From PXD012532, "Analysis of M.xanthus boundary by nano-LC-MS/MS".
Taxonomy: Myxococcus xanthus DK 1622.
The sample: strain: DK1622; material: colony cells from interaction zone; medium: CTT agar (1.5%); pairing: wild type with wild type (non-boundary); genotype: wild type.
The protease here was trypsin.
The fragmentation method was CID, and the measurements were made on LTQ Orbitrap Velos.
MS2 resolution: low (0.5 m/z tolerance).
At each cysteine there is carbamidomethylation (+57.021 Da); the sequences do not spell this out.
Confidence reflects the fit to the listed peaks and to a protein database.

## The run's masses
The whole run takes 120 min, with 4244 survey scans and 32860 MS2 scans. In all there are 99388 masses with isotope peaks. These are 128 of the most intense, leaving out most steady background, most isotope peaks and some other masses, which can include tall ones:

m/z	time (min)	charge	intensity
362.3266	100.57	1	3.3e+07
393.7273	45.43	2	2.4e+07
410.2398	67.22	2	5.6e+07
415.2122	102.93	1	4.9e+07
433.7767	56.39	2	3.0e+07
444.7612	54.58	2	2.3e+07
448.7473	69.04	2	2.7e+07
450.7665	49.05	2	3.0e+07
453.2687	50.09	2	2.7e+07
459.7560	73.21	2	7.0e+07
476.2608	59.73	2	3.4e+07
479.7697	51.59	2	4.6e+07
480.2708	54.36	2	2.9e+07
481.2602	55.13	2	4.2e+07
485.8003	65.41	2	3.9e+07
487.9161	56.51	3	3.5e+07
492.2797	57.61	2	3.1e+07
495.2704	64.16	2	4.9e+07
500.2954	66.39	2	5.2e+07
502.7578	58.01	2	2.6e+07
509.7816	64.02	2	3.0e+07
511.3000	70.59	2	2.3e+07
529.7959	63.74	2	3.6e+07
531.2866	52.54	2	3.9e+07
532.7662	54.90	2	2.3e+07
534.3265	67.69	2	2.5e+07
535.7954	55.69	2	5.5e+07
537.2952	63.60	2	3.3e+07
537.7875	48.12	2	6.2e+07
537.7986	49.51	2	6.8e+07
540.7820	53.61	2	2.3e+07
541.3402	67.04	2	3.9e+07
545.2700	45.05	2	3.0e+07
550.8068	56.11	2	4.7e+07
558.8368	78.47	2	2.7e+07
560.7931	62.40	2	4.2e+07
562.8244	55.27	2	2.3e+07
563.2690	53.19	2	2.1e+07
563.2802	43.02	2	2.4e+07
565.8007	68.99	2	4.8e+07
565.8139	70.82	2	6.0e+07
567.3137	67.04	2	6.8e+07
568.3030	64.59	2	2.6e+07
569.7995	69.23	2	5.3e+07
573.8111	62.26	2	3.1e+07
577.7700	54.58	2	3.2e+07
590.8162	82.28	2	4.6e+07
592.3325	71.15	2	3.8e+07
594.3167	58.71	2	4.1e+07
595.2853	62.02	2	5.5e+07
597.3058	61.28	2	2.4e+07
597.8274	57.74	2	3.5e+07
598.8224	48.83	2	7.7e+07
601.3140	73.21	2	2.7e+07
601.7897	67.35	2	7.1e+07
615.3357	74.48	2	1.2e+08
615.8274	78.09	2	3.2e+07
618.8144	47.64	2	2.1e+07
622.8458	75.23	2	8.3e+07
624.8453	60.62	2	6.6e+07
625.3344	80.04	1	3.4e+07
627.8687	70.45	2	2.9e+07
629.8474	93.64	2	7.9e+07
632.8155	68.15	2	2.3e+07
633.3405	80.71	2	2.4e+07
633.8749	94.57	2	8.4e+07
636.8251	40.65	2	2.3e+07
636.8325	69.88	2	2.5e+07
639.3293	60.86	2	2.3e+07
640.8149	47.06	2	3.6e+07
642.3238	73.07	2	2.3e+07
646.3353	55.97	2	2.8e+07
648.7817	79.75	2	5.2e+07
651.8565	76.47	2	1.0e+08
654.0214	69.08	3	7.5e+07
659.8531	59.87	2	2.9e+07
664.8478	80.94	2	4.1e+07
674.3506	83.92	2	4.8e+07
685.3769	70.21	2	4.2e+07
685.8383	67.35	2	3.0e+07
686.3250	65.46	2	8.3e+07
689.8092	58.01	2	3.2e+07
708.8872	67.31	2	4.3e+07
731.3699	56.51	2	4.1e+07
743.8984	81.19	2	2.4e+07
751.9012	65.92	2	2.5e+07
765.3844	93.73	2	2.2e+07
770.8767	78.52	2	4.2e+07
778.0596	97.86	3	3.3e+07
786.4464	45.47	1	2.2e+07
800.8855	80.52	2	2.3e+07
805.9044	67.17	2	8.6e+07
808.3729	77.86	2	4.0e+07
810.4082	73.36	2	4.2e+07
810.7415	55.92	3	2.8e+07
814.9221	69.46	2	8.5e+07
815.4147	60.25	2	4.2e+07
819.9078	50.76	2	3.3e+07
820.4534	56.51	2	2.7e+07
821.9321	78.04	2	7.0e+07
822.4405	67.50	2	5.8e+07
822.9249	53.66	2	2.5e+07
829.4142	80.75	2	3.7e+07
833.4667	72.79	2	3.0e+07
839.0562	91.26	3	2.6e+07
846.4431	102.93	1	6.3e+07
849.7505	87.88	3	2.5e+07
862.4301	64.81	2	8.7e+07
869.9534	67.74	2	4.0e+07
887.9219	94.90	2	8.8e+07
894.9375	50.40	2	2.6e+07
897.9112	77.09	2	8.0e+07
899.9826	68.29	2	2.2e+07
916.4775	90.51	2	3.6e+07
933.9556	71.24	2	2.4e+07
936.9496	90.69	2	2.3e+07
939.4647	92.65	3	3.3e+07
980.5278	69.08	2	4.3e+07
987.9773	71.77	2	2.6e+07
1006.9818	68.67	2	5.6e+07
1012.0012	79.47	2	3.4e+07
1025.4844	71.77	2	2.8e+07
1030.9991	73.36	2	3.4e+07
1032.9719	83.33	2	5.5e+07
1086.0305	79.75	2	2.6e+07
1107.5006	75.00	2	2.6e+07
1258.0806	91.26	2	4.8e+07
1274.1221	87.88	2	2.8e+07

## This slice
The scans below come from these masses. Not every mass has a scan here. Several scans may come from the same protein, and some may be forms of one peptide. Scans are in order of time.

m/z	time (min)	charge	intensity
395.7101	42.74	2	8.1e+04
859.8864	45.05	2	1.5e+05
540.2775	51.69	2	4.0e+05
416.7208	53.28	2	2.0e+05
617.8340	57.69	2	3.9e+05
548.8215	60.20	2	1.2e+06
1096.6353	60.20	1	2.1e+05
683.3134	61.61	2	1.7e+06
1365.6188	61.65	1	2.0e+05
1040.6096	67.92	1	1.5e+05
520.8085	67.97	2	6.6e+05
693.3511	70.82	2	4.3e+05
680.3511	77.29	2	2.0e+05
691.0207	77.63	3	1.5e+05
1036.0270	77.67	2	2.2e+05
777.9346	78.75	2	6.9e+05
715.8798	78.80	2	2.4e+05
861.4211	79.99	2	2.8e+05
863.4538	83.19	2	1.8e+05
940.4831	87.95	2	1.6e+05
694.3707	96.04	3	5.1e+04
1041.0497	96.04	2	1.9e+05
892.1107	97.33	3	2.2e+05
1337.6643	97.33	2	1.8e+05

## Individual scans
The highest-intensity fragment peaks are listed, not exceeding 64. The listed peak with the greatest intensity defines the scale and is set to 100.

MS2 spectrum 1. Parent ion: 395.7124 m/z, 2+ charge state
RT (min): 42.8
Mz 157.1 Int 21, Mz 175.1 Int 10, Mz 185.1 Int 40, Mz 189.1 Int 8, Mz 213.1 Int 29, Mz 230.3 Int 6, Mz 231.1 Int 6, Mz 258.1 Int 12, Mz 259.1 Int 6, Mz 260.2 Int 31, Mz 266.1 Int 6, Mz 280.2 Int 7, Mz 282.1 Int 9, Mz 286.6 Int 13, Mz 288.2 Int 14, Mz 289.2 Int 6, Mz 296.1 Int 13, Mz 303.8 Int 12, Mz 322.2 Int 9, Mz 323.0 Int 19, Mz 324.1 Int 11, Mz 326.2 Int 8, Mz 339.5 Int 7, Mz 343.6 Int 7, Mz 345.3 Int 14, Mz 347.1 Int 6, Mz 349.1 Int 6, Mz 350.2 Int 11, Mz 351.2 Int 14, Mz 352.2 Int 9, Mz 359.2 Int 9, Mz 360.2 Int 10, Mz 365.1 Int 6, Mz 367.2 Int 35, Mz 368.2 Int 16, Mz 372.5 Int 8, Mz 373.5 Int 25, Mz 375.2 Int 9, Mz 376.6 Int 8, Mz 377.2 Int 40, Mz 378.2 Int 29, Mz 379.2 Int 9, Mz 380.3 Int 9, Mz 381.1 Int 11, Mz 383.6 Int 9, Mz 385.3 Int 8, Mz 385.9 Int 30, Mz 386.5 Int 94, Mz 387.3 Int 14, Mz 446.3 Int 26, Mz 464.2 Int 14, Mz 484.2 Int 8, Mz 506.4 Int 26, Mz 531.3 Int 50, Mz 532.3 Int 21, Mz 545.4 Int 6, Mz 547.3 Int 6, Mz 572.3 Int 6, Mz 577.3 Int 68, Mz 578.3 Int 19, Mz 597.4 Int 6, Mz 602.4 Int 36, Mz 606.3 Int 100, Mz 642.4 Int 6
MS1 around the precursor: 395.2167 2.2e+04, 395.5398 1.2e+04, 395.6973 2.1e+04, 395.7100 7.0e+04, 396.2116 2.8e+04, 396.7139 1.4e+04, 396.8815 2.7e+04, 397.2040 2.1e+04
Match: ALCADIK
Probability correct: 75%
Peak identities:
260.2,y2 +IK
375.2,y3 +D
446.3,y4 +A
606.3,y5 +C
303.8,y5++
185.1,b2 +AL
345.3,b3 +C
531.3,b5 +AD
157.1,a2
386.5,parent-H2O++
532.3,b5 M+1

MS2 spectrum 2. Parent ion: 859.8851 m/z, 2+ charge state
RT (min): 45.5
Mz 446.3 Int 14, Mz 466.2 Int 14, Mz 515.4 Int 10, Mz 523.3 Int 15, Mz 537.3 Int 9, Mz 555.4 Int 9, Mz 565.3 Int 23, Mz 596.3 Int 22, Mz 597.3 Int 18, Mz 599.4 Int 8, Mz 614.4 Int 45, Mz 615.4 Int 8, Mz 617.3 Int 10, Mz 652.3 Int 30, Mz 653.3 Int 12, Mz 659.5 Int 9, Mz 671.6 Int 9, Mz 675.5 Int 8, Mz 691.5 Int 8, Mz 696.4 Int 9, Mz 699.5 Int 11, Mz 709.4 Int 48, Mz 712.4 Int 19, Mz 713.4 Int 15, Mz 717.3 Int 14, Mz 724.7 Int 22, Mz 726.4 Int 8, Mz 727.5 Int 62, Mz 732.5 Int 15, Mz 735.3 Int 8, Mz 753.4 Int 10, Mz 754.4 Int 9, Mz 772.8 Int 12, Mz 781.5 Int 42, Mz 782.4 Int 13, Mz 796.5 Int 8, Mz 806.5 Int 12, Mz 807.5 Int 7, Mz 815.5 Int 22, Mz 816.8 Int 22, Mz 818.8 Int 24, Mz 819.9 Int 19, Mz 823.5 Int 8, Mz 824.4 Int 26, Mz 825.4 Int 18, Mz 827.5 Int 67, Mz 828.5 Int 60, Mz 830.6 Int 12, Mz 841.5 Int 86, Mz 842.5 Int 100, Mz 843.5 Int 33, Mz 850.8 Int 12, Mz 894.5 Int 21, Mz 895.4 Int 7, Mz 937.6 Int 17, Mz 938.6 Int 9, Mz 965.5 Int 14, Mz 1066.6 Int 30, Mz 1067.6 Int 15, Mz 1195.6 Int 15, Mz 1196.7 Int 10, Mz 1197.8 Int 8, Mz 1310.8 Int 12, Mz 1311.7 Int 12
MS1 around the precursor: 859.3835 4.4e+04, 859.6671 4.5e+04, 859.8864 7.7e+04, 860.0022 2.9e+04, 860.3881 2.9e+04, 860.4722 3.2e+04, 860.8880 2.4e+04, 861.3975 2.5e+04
Match: VGNHDETAIEMM(+15.99)QAR via the M+1 peak
Probability correct: 70%
Not ruled out: VGNHDETAIEM(+15.99)MQAR via the M+1 peak, 20%; VGNHDETAIEMM(+15.99)Q(+0.98)AR, 10%
Peak identities, taking the likeliest candidate:
781.5,y6
894.5,y7 +I
965.5,y8 +A
1195.6,y10 +ET
1310.8,y11 +D
523.3,b5
753.4,b7 +ET
824.4,b8 +A
937.6,b9 +I
599.4,b11++ +EM
735.3,b7-H2O
796.5,a8
652.3,y5 or b6
1066.6,y9 or b10
782.4,y6 M+1
895.4,y7 M+1
938.6,b9 M+1
1196.7,y10 M+1
1311.7,y11 M+1

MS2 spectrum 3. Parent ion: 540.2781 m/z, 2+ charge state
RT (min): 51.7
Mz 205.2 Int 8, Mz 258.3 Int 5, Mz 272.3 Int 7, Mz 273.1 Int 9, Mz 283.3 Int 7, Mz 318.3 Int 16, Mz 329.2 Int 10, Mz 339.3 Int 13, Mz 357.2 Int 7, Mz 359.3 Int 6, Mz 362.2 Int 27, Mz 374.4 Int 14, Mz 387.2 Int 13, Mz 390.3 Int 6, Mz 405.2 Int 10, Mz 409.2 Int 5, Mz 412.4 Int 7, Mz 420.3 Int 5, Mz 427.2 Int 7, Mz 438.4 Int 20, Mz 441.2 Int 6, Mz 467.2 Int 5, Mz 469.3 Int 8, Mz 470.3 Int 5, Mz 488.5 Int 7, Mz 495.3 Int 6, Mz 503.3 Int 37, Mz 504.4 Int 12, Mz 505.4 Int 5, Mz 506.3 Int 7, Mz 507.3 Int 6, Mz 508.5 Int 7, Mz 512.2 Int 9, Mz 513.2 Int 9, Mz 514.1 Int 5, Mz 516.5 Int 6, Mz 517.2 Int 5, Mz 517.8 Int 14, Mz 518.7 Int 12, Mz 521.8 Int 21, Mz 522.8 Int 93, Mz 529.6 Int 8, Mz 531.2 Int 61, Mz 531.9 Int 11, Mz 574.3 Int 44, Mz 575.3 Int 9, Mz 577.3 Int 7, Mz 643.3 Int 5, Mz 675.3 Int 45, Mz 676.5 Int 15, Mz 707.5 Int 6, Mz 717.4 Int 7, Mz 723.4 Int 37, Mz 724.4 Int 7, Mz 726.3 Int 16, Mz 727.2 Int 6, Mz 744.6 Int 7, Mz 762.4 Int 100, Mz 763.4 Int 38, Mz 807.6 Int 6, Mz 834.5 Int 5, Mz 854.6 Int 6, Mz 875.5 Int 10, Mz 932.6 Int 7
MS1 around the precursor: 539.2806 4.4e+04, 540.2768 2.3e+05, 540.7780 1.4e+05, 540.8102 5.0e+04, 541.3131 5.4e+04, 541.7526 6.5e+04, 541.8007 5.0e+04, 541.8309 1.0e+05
Match: FGISTAEQAR
Probability correct: 99%
Peak identities:
374.4,y3 +QAR
503.3,y4 +E
574.3,y5 +A
675.3,y6 +T
762.4,y7 +S
875.5,y8 +I
438.4,y8++
932.6,y9 +G
205.2,b2 +FG
318.3,b3 +I
405.2,b4 +S
506.3,b5 +T
577.3,b6 +A
834.5,b8 +EQ
357.2,y3-NH3
329.2,y6-H2O++
387.2,b4-H2O
531.2,parent-H2O++
504.4,y4 M+1
575.3,y5 M+1
676.5,y6 M+1
763.4,y7 M+1

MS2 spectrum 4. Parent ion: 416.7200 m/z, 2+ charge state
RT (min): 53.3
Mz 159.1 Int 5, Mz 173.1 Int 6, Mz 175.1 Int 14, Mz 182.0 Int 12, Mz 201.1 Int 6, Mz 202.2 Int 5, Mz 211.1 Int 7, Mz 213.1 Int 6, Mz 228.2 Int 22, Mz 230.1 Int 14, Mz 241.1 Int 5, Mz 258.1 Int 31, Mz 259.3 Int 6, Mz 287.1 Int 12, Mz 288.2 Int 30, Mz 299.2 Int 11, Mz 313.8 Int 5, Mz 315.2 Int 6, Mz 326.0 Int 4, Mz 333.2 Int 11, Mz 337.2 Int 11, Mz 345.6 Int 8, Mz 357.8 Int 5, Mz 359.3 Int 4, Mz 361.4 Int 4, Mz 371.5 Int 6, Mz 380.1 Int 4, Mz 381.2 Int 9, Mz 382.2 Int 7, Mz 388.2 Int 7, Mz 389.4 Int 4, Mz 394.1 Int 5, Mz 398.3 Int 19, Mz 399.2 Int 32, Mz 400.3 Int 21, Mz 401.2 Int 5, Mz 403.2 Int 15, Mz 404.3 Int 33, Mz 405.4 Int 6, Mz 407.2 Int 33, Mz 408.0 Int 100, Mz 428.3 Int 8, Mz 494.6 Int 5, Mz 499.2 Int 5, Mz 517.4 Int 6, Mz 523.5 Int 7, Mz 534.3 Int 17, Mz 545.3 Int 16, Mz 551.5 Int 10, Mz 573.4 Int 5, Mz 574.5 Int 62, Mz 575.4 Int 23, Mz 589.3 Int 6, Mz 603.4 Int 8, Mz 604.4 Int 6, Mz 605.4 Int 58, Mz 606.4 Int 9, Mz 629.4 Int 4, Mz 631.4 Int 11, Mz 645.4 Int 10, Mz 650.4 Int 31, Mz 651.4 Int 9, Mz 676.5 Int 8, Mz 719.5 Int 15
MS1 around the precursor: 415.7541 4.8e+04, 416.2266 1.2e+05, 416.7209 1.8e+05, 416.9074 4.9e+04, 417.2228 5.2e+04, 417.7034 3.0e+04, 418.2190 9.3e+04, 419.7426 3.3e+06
Match: INAMDLR
Probability correct: 98%
Peak identities:
175.1,y1 +R
288.2,y2 +L
403.2,y3 +D
534.3,y4 +M
605.4,y5 +A
719.5,y6 +N
228.2,b2 +IN
299.2,b3 +A
545.3,b5 +MD
211.1,b2-NH3
408.0,parent-H2O++
606.4,y5 M+1

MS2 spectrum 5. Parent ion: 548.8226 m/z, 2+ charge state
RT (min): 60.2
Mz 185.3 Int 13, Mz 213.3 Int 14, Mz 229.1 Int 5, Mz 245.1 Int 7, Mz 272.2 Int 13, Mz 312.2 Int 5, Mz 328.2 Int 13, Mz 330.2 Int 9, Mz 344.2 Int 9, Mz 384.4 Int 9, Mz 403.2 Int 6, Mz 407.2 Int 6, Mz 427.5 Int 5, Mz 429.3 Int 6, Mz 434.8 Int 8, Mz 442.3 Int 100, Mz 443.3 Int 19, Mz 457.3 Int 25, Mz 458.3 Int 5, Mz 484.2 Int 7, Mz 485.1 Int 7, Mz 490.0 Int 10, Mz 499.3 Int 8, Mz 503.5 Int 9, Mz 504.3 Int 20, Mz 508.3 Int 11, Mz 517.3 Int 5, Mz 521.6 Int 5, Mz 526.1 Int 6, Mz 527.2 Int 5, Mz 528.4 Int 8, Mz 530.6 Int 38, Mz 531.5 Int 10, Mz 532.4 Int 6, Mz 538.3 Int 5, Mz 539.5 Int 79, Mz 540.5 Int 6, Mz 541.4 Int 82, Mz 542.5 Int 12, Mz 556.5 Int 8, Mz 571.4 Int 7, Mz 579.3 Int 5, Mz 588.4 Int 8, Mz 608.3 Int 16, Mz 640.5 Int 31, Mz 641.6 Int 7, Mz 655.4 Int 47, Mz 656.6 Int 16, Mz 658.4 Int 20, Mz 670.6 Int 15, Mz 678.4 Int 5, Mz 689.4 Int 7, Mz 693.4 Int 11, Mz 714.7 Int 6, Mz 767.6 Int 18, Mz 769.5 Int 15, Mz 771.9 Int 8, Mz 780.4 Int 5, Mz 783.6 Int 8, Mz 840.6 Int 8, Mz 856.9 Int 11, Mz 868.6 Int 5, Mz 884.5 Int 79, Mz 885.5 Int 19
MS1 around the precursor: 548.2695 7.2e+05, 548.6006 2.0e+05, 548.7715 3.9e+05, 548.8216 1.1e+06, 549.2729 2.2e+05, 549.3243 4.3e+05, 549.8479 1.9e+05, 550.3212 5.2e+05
Match: VLDEVVPAVR
Probability correct: 99%
Peak identities:
442.3,y4
541.4,y5 +V
640.5,y6 +V
769.5,y7 +E
884.5,y8 +D
499.3,y9++ +L
213.3,b2 +VL
328.2,b3 +D
457.3,b4 +E
655.4,b6 +VV
538.3,b5-H2O
185.3,a2
429.3,a4
539.5,parent-H2O++
443.3,y4 M+1
458.3,b4 M+1
542.5,y5 M+1
641.6,y6 M+1
656.6,b6 M+1
885.5,y8 M+1

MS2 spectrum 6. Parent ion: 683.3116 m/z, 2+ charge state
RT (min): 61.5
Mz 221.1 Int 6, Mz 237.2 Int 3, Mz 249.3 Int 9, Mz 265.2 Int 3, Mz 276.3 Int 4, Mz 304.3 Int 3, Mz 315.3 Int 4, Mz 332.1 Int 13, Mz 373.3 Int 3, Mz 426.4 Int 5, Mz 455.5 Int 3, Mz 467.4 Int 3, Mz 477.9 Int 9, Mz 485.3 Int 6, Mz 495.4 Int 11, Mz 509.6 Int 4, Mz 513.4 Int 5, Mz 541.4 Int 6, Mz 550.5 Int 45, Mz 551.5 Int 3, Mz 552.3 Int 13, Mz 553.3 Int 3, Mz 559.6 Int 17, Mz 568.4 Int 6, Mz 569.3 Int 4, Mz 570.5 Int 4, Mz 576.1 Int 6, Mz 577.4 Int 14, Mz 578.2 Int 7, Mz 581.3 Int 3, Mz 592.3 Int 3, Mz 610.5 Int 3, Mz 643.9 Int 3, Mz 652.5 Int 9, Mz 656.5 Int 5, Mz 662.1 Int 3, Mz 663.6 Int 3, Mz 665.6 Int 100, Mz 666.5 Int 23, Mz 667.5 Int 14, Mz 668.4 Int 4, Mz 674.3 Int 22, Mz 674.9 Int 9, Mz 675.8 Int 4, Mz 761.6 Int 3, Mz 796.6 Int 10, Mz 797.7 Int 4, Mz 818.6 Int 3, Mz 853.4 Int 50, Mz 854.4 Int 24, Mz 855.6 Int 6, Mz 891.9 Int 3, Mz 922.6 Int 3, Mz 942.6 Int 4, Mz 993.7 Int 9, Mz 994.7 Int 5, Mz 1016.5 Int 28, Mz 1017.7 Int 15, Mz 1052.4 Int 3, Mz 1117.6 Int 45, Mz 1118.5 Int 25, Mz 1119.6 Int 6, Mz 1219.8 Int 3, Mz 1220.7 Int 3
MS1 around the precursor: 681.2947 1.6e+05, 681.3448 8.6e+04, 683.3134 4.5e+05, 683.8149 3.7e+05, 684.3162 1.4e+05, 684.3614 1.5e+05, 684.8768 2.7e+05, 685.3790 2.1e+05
Match: FTTYGEDYIEK
Probability correct: 99%
Peak identities:
276.3,y2 +EK
796.6,y6
853.4,y7 +G
1016.5,y8 +Y
1117.6,y9 +T
559.6,y9++
249.3,b2 +FT
513.4,b4 +TY
570.5,b5 +G
550.5,y9-H2O++
332.1,b3-H2O
495.4,b4-H2O
221.1,a2
485.3,a4
552.3,y4 or b5-H2O
674.3,parent-H2O++
797.7,y6 M+1
854.4,y7 M+1
1017.7,y8 M+1
1118.5,y9 M+1

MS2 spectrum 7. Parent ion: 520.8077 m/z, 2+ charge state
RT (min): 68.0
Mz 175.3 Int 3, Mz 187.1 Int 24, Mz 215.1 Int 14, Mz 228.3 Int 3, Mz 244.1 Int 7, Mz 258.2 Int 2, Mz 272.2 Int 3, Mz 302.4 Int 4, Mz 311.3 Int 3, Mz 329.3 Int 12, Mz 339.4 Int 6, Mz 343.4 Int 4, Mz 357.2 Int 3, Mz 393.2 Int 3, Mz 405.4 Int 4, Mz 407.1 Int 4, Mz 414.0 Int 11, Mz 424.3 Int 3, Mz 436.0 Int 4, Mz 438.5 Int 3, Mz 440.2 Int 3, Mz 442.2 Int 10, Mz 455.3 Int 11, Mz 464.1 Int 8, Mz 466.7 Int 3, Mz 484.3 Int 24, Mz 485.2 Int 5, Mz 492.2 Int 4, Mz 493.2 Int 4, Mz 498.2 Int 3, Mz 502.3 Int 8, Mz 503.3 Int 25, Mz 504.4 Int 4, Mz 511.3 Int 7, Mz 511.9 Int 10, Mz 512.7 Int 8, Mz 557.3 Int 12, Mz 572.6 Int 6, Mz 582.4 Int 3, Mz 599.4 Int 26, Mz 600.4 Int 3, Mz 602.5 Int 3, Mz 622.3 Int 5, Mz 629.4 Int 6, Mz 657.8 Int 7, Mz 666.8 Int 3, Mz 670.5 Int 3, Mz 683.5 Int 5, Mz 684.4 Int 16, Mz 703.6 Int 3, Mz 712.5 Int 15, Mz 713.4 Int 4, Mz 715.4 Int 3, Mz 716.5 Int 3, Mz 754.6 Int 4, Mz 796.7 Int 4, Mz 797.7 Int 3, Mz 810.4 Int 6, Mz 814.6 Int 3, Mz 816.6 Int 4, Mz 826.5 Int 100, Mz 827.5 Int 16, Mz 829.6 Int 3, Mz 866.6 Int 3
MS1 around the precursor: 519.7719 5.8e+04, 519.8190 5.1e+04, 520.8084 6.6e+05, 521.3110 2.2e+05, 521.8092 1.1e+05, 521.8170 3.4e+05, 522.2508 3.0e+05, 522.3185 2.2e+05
Match: TINLDPIVR
Probability correct: 95%
Peak identities:
175.3,y1 +R
484.3,y4 +PIV
599.4,y5 +D
712.5,y6 +L
826.5,y7 +N
414.0,y7++
215.1,b2 +TI
329.3,b3 +N
442.2,b4 +L
557.3,b5 +D
866.6,b8 +PIV
582.4,y5-NH3
311.3,b3-H2O
424.3,b4-H2O
187.1,a2
511.9,parent-H2O++
485.2,y4 M+1
600.4,y5 M+1
713.4,y6 M+1
827.5,y7 M+1

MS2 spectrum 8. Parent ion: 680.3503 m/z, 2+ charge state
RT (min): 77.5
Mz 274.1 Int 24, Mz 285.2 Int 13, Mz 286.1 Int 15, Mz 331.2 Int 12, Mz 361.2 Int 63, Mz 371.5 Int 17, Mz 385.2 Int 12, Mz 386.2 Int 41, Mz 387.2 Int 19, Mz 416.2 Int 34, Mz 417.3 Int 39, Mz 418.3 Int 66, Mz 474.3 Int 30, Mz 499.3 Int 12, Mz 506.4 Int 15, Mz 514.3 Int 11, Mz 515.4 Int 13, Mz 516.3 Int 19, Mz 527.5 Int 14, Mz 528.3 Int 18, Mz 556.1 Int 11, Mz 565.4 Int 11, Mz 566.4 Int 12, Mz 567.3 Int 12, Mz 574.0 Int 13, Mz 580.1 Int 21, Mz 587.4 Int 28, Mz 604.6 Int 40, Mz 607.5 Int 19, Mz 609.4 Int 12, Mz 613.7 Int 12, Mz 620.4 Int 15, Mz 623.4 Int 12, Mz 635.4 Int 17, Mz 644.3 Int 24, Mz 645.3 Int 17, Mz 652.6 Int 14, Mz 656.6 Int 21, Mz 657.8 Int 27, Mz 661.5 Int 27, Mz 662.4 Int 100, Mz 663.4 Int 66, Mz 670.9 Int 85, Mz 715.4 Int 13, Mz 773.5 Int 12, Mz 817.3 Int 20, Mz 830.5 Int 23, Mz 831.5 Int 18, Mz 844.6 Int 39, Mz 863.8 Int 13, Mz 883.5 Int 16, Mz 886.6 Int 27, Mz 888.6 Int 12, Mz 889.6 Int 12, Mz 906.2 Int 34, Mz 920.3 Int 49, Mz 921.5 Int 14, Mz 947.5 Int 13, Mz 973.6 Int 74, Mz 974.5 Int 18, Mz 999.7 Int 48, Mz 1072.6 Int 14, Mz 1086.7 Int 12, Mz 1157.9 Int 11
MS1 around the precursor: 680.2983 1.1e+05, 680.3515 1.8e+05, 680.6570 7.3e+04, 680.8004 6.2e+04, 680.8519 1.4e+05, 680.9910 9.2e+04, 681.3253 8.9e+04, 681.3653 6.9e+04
Match: MAALEEQLLGER
Probability correct: 99%
Peak identities:
361.2,y3 +GER
474.3,y4 +L
587.4,y5 +L
715.4,y6 +Q
844.6,y7 +E
973.6,y8 +E
1086.7,y9 +L
274.1,b3 +MAA
387.2,b4 +L
516.3,b5 +E
773.5,b7 +EQ
886.6,b8 +L
999.7,b9 +L
670.9,parent-H2O++
974.5,y8 M+1

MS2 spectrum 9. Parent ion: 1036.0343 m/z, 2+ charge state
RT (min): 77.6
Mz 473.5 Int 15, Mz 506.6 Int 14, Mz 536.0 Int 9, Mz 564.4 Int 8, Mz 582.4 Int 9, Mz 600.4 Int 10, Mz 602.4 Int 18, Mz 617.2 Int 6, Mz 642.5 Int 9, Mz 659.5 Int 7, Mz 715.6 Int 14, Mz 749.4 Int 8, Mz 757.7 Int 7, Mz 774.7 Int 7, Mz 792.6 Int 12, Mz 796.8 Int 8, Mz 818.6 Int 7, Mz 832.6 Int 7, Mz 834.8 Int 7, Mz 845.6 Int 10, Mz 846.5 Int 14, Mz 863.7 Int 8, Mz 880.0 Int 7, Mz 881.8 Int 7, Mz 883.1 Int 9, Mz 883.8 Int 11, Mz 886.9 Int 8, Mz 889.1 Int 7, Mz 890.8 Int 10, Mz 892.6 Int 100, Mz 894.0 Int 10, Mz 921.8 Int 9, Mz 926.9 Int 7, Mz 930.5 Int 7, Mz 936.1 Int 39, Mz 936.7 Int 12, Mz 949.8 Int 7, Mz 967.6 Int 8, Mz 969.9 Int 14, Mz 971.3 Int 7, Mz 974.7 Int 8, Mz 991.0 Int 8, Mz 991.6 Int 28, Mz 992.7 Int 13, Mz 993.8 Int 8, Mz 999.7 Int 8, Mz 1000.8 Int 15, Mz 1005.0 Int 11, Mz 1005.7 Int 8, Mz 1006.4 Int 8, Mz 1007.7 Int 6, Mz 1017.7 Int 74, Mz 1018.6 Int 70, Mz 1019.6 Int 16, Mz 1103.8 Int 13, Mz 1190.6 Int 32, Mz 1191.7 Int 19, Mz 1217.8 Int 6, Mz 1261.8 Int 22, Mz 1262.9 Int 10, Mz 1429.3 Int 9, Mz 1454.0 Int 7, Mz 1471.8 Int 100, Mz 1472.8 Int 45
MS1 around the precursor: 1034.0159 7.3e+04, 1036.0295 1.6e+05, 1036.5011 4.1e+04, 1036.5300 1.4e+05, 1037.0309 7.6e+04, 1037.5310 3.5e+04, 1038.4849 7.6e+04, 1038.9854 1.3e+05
Match: ISSPGGTPLASEQMLEAVQR
Probability correct: 99%
Peak identities:
473.5,y4
602.4,y5 +E
715.6,y6 +L
846.5,y7 +M
974.7,y8 +Q
1103.8,y9 +E
1190.6,y10 +S
1261.8,y11 +A
1471.8,y13 +PL
892.6,y17++
936.1,y18++ +S
600.4,b7
881.8,b10 +PLA
1454.0,y13-H2O
582.4,b7-H2O
792.6,b9-H2O
863.7,b10-H2O
1191.7,y10 M+1
1262.9,y11 M+1
1472.8,y13 M+1

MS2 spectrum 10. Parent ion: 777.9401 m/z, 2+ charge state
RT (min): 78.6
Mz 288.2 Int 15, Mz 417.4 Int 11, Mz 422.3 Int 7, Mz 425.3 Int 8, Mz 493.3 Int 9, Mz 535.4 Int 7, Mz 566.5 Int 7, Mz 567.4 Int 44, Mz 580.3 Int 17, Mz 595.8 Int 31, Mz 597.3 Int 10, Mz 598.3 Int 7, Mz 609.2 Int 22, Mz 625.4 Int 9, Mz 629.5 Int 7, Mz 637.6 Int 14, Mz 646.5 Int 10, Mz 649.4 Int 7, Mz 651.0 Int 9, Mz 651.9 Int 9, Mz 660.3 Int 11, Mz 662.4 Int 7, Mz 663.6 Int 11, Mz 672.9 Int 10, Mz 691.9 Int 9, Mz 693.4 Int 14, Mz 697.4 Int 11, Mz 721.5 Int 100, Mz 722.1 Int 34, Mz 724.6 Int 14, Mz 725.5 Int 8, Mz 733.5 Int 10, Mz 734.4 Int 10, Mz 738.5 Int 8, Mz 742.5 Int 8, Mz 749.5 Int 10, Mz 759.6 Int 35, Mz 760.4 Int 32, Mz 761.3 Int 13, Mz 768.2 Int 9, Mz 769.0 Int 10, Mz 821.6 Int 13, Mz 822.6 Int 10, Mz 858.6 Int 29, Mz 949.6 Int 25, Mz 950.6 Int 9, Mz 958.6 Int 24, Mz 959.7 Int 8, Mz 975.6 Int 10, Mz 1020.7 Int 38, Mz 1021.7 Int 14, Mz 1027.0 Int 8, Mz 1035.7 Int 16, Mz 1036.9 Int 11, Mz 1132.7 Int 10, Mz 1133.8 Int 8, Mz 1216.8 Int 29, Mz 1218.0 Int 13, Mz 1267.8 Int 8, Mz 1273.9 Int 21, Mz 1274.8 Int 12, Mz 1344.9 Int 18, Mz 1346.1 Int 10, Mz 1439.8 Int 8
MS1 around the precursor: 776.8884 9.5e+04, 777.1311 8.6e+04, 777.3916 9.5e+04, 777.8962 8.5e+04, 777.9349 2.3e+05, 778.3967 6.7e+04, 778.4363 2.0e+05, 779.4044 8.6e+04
Match: IPAGPVAQQLYELR
Probability correct: 99%
Peak identities:
288.2,y2 +LR
417.4,y3 +E
580.3,y4 +Y
693.4,y5 +L
821.6,y6 +Q
949.6,y7 +Q
1020.7,y8 +A
1216.8,y10 +PV
609.2,y10++
1273.9,y11 +G
637.6,y11++
1344.9,y12 +A
672.9,y12++
721.5,y13++ +P
535.4,b6
975.6,b10
1267.8,b12 +YE
958.6,b10-NH3
769.0,parent-H2O++
950.6,y7 M+1
959.7,b10-NH3 M+1
1021.7,y8 M+1
1218.0,y10 M+1
1274.8,y11 M+1
1346.1,y12 M+1

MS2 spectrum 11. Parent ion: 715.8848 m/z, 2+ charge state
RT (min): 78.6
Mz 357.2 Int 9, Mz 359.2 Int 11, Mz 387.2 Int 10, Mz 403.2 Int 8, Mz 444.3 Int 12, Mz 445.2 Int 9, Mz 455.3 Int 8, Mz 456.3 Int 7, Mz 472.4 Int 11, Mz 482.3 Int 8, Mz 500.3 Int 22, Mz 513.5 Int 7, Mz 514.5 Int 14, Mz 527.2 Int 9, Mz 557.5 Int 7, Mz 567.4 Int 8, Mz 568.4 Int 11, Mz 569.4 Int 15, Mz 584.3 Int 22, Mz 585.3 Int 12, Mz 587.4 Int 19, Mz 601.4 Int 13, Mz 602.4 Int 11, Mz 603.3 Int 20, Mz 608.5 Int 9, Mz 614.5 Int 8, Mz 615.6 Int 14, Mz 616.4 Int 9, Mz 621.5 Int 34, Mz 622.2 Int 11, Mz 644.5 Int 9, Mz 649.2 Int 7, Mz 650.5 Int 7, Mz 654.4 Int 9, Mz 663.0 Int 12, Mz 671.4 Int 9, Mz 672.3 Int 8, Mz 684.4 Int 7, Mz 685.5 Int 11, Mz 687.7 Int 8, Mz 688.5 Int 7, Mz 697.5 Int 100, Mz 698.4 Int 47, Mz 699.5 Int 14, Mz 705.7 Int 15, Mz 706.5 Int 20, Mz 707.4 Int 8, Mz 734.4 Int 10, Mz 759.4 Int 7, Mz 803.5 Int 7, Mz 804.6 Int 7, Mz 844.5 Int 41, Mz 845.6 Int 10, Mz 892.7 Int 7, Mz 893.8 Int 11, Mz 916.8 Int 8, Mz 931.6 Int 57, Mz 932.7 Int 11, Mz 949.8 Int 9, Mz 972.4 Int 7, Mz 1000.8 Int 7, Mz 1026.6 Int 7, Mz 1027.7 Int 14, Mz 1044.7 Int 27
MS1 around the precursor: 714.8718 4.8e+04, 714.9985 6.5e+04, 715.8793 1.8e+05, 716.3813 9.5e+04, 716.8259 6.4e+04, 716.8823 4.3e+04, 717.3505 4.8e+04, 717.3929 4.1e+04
Match: ATDVLSFPAGDLPK
Probability correct: 90%
Peak identities:
357.2,y3 +LPK
472.4,y4 +D
697.5,y7 +PAG
844.5,y8 +F
931.6,y9 +S
1044.7,y10 +L
387.2,b4
500.3,b5 +L
587.4,b6 +S
734.4,b7 +F
455.3,y4-NH3
1026.6,y10-H2O
482.3,b5-H2O
569.4,b6-H2O
359.2,a4
803.5,a8
698.4,y7 M+1
845.6,y8 M+1
932.7,y9 M+1

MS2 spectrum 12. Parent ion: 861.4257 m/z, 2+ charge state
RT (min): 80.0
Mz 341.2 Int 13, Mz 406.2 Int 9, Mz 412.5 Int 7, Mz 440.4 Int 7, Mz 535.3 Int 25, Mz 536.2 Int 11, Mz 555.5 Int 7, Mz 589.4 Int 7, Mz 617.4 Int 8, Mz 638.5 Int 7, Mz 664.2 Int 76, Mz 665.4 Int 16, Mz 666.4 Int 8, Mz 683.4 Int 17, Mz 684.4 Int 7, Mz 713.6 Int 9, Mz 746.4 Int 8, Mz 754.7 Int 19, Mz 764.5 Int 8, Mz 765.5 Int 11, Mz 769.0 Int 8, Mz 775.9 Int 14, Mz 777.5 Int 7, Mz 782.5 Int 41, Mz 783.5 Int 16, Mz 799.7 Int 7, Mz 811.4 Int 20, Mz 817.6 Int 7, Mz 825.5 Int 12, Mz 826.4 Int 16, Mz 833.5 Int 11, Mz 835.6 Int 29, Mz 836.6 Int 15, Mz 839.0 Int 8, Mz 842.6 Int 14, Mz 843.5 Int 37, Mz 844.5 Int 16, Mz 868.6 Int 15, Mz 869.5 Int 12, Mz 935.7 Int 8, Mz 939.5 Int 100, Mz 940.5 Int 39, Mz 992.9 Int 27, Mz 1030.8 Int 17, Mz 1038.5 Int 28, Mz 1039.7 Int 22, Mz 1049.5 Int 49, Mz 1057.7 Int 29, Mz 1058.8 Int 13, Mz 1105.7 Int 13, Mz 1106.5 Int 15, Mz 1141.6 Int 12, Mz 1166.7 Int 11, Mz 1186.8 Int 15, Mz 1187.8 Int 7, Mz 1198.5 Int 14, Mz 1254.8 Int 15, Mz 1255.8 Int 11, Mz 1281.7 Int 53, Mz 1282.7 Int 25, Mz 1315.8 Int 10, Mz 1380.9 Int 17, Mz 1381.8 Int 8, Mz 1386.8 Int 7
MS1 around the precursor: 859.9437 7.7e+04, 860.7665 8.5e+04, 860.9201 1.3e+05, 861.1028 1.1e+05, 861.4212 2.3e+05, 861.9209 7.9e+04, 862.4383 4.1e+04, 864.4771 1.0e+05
Match: AVGLVDQVAGFEEACR via the M+1 peak
Probability correct: 99%
Peak identities:
406.2,y3 +ACR
535.3,y4 +E
664.2,y5 +E
811.4,y6 +F
868.6,y7 +G
939.5,y8 +A
1038.5,y9 +V
1166.7,y10 +Q
1281.7,y11 +D
1380.9,y12 +V
775.9,y14++ +GL
341.2,b4
440.4,b5 +V
555.5,b6 +D
683.4,b7 +Q
782.5,b8 +V
1057.7,b11 +AGF
1186.8,b12 +E
1315.8,b13 +E
1386.8,b14 +A
764.5,b8-H2O
765.5,b8-NH3
835.6,b9-H2O
412.5,a5
825.5,y15++ or a9
536.2,y4 M+1
684.4,b7 M+1
783.5,b8 M+1
940.5,y8 M+1
1058.8,b11 M+1
1187.8,b12 M+1
1282.7,y11 M+1
1381.8,y12 M+1

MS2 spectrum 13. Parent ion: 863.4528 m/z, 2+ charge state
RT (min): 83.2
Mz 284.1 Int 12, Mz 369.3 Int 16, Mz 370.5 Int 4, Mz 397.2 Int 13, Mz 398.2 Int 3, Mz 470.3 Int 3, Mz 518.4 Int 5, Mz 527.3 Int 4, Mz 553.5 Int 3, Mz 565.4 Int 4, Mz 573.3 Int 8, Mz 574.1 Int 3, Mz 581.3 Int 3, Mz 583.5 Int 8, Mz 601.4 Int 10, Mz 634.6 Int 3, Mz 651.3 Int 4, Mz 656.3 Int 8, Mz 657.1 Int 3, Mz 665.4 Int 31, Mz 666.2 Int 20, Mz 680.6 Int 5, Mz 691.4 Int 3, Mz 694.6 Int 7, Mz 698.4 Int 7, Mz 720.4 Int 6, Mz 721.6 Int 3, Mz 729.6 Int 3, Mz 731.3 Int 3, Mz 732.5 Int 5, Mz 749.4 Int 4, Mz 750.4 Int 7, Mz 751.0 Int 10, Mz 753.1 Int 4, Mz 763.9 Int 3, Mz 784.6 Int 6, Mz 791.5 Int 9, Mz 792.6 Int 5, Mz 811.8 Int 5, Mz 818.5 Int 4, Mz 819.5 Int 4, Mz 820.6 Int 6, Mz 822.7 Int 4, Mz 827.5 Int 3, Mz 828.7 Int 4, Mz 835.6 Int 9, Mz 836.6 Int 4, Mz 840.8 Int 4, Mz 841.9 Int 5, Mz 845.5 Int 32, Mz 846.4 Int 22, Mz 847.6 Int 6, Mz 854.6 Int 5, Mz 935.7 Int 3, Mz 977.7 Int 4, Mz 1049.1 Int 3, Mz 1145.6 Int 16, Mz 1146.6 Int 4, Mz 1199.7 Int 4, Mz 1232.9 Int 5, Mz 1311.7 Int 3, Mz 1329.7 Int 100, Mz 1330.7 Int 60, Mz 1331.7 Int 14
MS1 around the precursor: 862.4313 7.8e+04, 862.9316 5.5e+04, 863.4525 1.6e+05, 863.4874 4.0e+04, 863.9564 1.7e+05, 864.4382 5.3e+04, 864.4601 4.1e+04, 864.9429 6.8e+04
Match: LLGLPSPADAASDELTR
Probability correct: 99%
Peak identities:
518.4,y4
720.4,y6 +SD
791.5,y7 +A
1145.6,y11
573.3,y11++
1329.7,y13 +PS
665.4,y13++
750.4,y15++ +GL
284.1,b3 +LLG
397.2,b4 +L
581.3,b6 +PS
749.4,b8 +PA
935.7,b10 +DA
845.5,y8-NH3
1311.7,y13-H2O
369.3,a4
553.5,a6
854.6,parent-H2O++
398.2,b4 M+1
721.6,y6 M+1
792.6,y7 M+1
846.4,y8-NH3 M+1
1146.6,y11 M+1
1330.7,y13 M+1

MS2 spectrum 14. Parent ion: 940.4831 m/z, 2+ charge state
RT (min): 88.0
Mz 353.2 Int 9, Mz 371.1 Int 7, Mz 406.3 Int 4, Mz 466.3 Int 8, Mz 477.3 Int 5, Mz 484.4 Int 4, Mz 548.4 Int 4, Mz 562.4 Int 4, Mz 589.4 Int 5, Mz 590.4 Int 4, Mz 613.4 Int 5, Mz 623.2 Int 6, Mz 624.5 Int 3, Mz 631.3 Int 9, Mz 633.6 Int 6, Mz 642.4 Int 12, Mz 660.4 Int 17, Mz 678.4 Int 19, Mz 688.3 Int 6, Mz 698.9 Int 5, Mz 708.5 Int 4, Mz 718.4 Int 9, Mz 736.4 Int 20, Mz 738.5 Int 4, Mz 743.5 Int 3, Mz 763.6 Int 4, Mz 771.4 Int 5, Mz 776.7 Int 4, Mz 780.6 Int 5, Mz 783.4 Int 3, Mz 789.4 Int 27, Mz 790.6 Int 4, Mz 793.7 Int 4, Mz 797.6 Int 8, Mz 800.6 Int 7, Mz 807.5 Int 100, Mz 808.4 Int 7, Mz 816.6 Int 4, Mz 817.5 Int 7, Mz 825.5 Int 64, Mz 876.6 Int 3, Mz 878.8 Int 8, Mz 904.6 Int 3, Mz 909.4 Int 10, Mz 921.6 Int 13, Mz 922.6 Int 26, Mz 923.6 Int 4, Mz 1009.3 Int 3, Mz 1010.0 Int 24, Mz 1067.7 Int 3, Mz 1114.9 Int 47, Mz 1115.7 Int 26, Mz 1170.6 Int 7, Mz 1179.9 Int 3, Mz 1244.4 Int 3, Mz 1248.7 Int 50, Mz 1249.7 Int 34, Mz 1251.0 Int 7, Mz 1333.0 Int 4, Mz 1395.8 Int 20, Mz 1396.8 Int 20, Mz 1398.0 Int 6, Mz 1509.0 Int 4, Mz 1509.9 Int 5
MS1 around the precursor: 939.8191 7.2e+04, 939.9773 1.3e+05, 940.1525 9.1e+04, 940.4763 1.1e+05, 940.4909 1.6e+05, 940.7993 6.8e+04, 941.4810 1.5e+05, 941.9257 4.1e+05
Match: no reliable match

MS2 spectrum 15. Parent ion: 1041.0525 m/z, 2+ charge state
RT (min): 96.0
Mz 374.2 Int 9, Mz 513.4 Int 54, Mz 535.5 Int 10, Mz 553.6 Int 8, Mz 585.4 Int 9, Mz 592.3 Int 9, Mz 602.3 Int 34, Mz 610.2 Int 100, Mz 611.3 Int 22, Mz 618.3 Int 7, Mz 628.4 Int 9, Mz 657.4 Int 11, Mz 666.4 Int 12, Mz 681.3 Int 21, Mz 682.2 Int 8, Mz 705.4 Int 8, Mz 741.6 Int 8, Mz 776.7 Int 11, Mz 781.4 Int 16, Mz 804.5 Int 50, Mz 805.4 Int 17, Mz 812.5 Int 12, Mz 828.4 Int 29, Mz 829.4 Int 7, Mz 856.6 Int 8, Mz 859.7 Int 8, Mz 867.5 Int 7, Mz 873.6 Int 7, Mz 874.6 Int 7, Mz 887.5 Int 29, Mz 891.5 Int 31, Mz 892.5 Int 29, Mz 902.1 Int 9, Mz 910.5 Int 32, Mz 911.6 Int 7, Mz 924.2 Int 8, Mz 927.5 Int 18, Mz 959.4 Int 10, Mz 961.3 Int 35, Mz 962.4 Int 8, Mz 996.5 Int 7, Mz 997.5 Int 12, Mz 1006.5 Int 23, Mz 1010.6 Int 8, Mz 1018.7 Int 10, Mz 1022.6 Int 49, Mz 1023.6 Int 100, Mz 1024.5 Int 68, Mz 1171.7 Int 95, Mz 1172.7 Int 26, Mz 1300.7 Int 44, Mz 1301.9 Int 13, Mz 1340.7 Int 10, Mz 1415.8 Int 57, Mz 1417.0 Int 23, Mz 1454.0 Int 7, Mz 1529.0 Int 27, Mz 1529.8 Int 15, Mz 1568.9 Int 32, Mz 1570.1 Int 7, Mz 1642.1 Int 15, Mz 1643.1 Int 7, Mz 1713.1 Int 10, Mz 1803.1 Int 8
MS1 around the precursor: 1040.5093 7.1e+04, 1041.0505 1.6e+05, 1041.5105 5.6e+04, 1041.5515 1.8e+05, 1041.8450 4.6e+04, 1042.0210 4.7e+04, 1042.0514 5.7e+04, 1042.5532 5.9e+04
Match: APSIALLDEPFGELDPAGIR
Probability correct: 99%
Peak identities:
513.4,y5
628.4,y6 +D
741.6,y7 +L
927.5,y9 +GE
1171.7,y11 +PF
1300.7,y12 +E
1415.8,y13 +D
1529.0,y14 +L
1642.1,y15 +L
1713.1,y16 +A
553.6,b6
666.4,b7 +L
781.4,b8 +D
910.5,b9 +E
1340.7,b13
1454.0,b14 +L
1568.9,b15 +D
812.5,y15-H2O++
996.5,y19-H2O++
535.5,b6-H2O
911.6,b9 M+1
1172.7,y11 M+1
1529.8,y14 M+1
1643.1,y15 M+1

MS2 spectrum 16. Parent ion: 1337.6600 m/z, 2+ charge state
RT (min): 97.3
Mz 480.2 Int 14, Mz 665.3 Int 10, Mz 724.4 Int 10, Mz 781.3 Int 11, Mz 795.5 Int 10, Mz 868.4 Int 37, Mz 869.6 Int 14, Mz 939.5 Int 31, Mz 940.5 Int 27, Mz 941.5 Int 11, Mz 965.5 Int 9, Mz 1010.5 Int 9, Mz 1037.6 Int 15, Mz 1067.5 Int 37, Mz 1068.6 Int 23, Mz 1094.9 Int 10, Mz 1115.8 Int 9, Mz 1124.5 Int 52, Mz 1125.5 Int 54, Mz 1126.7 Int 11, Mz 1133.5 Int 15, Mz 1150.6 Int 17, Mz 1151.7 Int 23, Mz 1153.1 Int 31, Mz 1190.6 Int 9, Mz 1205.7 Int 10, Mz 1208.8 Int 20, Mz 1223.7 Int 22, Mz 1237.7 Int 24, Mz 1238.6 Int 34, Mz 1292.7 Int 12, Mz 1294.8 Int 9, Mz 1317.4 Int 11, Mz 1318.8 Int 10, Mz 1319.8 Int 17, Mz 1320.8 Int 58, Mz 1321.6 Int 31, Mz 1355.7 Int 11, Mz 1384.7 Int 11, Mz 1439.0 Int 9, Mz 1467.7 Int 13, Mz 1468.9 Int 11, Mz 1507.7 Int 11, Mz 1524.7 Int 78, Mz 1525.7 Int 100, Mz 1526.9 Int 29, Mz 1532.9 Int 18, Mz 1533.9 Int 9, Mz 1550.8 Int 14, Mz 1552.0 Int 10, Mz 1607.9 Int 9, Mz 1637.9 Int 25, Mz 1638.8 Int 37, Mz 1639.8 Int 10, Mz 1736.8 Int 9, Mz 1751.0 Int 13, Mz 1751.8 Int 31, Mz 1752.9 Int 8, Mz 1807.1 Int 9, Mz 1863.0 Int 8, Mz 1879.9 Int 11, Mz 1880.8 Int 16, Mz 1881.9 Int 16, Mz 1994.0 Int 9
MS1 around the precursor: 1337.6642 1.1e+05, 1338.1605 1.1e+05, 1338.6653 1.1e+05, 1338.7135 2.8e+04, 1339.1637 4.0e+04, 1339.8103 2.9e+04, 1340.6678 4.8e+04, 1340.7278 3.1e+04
Match: LEEPVNLELLGETLGGAASGEDTGFR
Probability correct: 99%
Peak identities:
480.2,y4
724.4,y6 +ED
781.3,y7 +G
868.4,y8 +S
939.5,y9 +A
1010.5,y10 +A
1067.5,y11 +G
1124.5,y12 +G
1237.7,y13 +L
1467.7,y15 +ET
1524.7,y16 +G
1637.9,y17 +L
1751.0,y18 +L
1879.9,y19 +E
795.5,b7
1037.6,b9 +EL
1150.6,b10 +L
1550.8,b14
1607.9,b15 +G
1807.1,b18 +GAA
1507.7,y16-NH3
665.3,b6-NH3
1190.6,b11-NH3
1318.8,b12-H2O
1319.8,b12-NH3
1532.9,b14-H2O
1068.6,y11 M+1
1468.9,y15 M+1
1533.9,b14-H2O M+1
1880.8,y19 M+1

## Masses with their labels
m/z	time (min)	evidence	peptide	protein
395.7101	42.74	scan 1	ALCADIK (uncertain)	trpA, if the peptide is right
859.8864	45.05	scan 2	VGNHDETAIEMM(+15.99)QAR via the M+1 peak (modification uncertain)	Lipoprotein (Q1CVX7)
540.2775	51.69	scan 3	FGISTAEQAR	trpA
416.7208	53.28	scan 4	INAMDLR	Uncharacterized protein (Q1D0Q6)
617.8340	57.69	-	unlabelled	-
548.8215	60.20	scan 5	VLDEVVPAVR	trpA
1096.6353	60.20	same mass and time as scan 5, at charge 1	VLDEVVPAVR	trpA
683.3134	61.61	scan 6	FTTYGEDYIEK	Lipoprotein (Q1CVX7)
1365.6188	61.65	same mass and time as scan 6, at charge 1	FTTYGEDYIEK	Lipoprotein (Q1CVX7)
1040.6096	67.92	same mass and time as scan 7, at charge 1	TINLDPIVR	Ribosomal protein L32p (Q1D337)
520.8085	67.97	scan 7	TINLDPIVR	Ribosomal protein L32p (Q1D337)
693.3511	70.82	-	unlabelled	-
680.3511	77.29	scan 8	MAALEEQLLGER	ybeY
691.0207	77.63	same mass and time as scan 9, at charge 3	ISSPGGTPLASEQMLEAVQR	Signal peptidase (A0AAE6G0X7)
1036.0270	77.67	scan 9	ISSPGGTPLASEQMLEAVQR	Signal peptidase (A0AAE6G0X7)
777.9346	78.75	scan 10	IPAGPVAQQLYELR	Uncharacterized protein (Q1D0Q6)
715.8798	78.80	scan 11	ATDVLSFPAGDLPK	ybeY
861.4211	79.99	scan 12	AVGLVDQVAGFEEACR via the M+1 peak	Signal peptidase (A0AAE6G0X7)
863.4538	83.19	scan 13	LLGLPSPADAASDELTR	ccmA
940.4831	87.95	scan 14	unlabelled	-
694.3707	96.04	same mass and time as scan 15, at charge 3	APSIALLDEPFGELDPAGIR	ccmA
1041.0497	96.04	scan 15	APSIALLDEPFGELDPAGIR	ccmA
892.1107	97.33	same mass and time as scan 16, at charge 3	LEEPVNLELLGETLGGAASGEDTGFR	Ribosomal protein L32p (Q1D337)
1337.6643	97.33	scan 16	LEEPVNLELLGETLGGAASGEDTGFR	Ribosomal protein L32p (Q1D337)

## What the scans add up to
- Scans 2 and 6: 2 peptides of Lipoprotein (MXAN_7333, Q1CVX7). These scans cover residues 32-42 and 74-88 of its 286 residues.
- Scans 3 and 5: 2 peptides of Tryptophan synthase alpha chain (trpA, Q1CZH2). These scans cover residues 82-91 and 214-223 of its 263 residues. Scan 1 may belong here too.
- Scans 4 and 10: 2 peptides of Uncharacterized protein (MXAN_5628, Q1D0Q6). These scans cover residues 163-176 and 181-187 of its 246 residues.
- Scans 7 and 16: 2 peptides of Ribosomal protein L32p (MXAN_4774, Q1D337). These scans cover residues 15-40 and 138-146 of its 200 residues.
- Scans 8 and 11: 2 peptides of Endoribonuclease YbeY (ybeY, Q1D375). These scans cover residues 192-205 and 263-274 of its 294 residues.
- Scans 9 and 12: 2 peptides of Signal peptidase (BHS09_18785, A0AAE6G0X7). These scans cover residues 359-378 and 506-521 of its 605 residues.
- Scans 13 and 15: 2 peptides of Heme ABC exporter, ATP-binding protein CcmA (ccmA, Q1D7B6). These scans cover residues 109-125 and 156-175 of its 219 residues.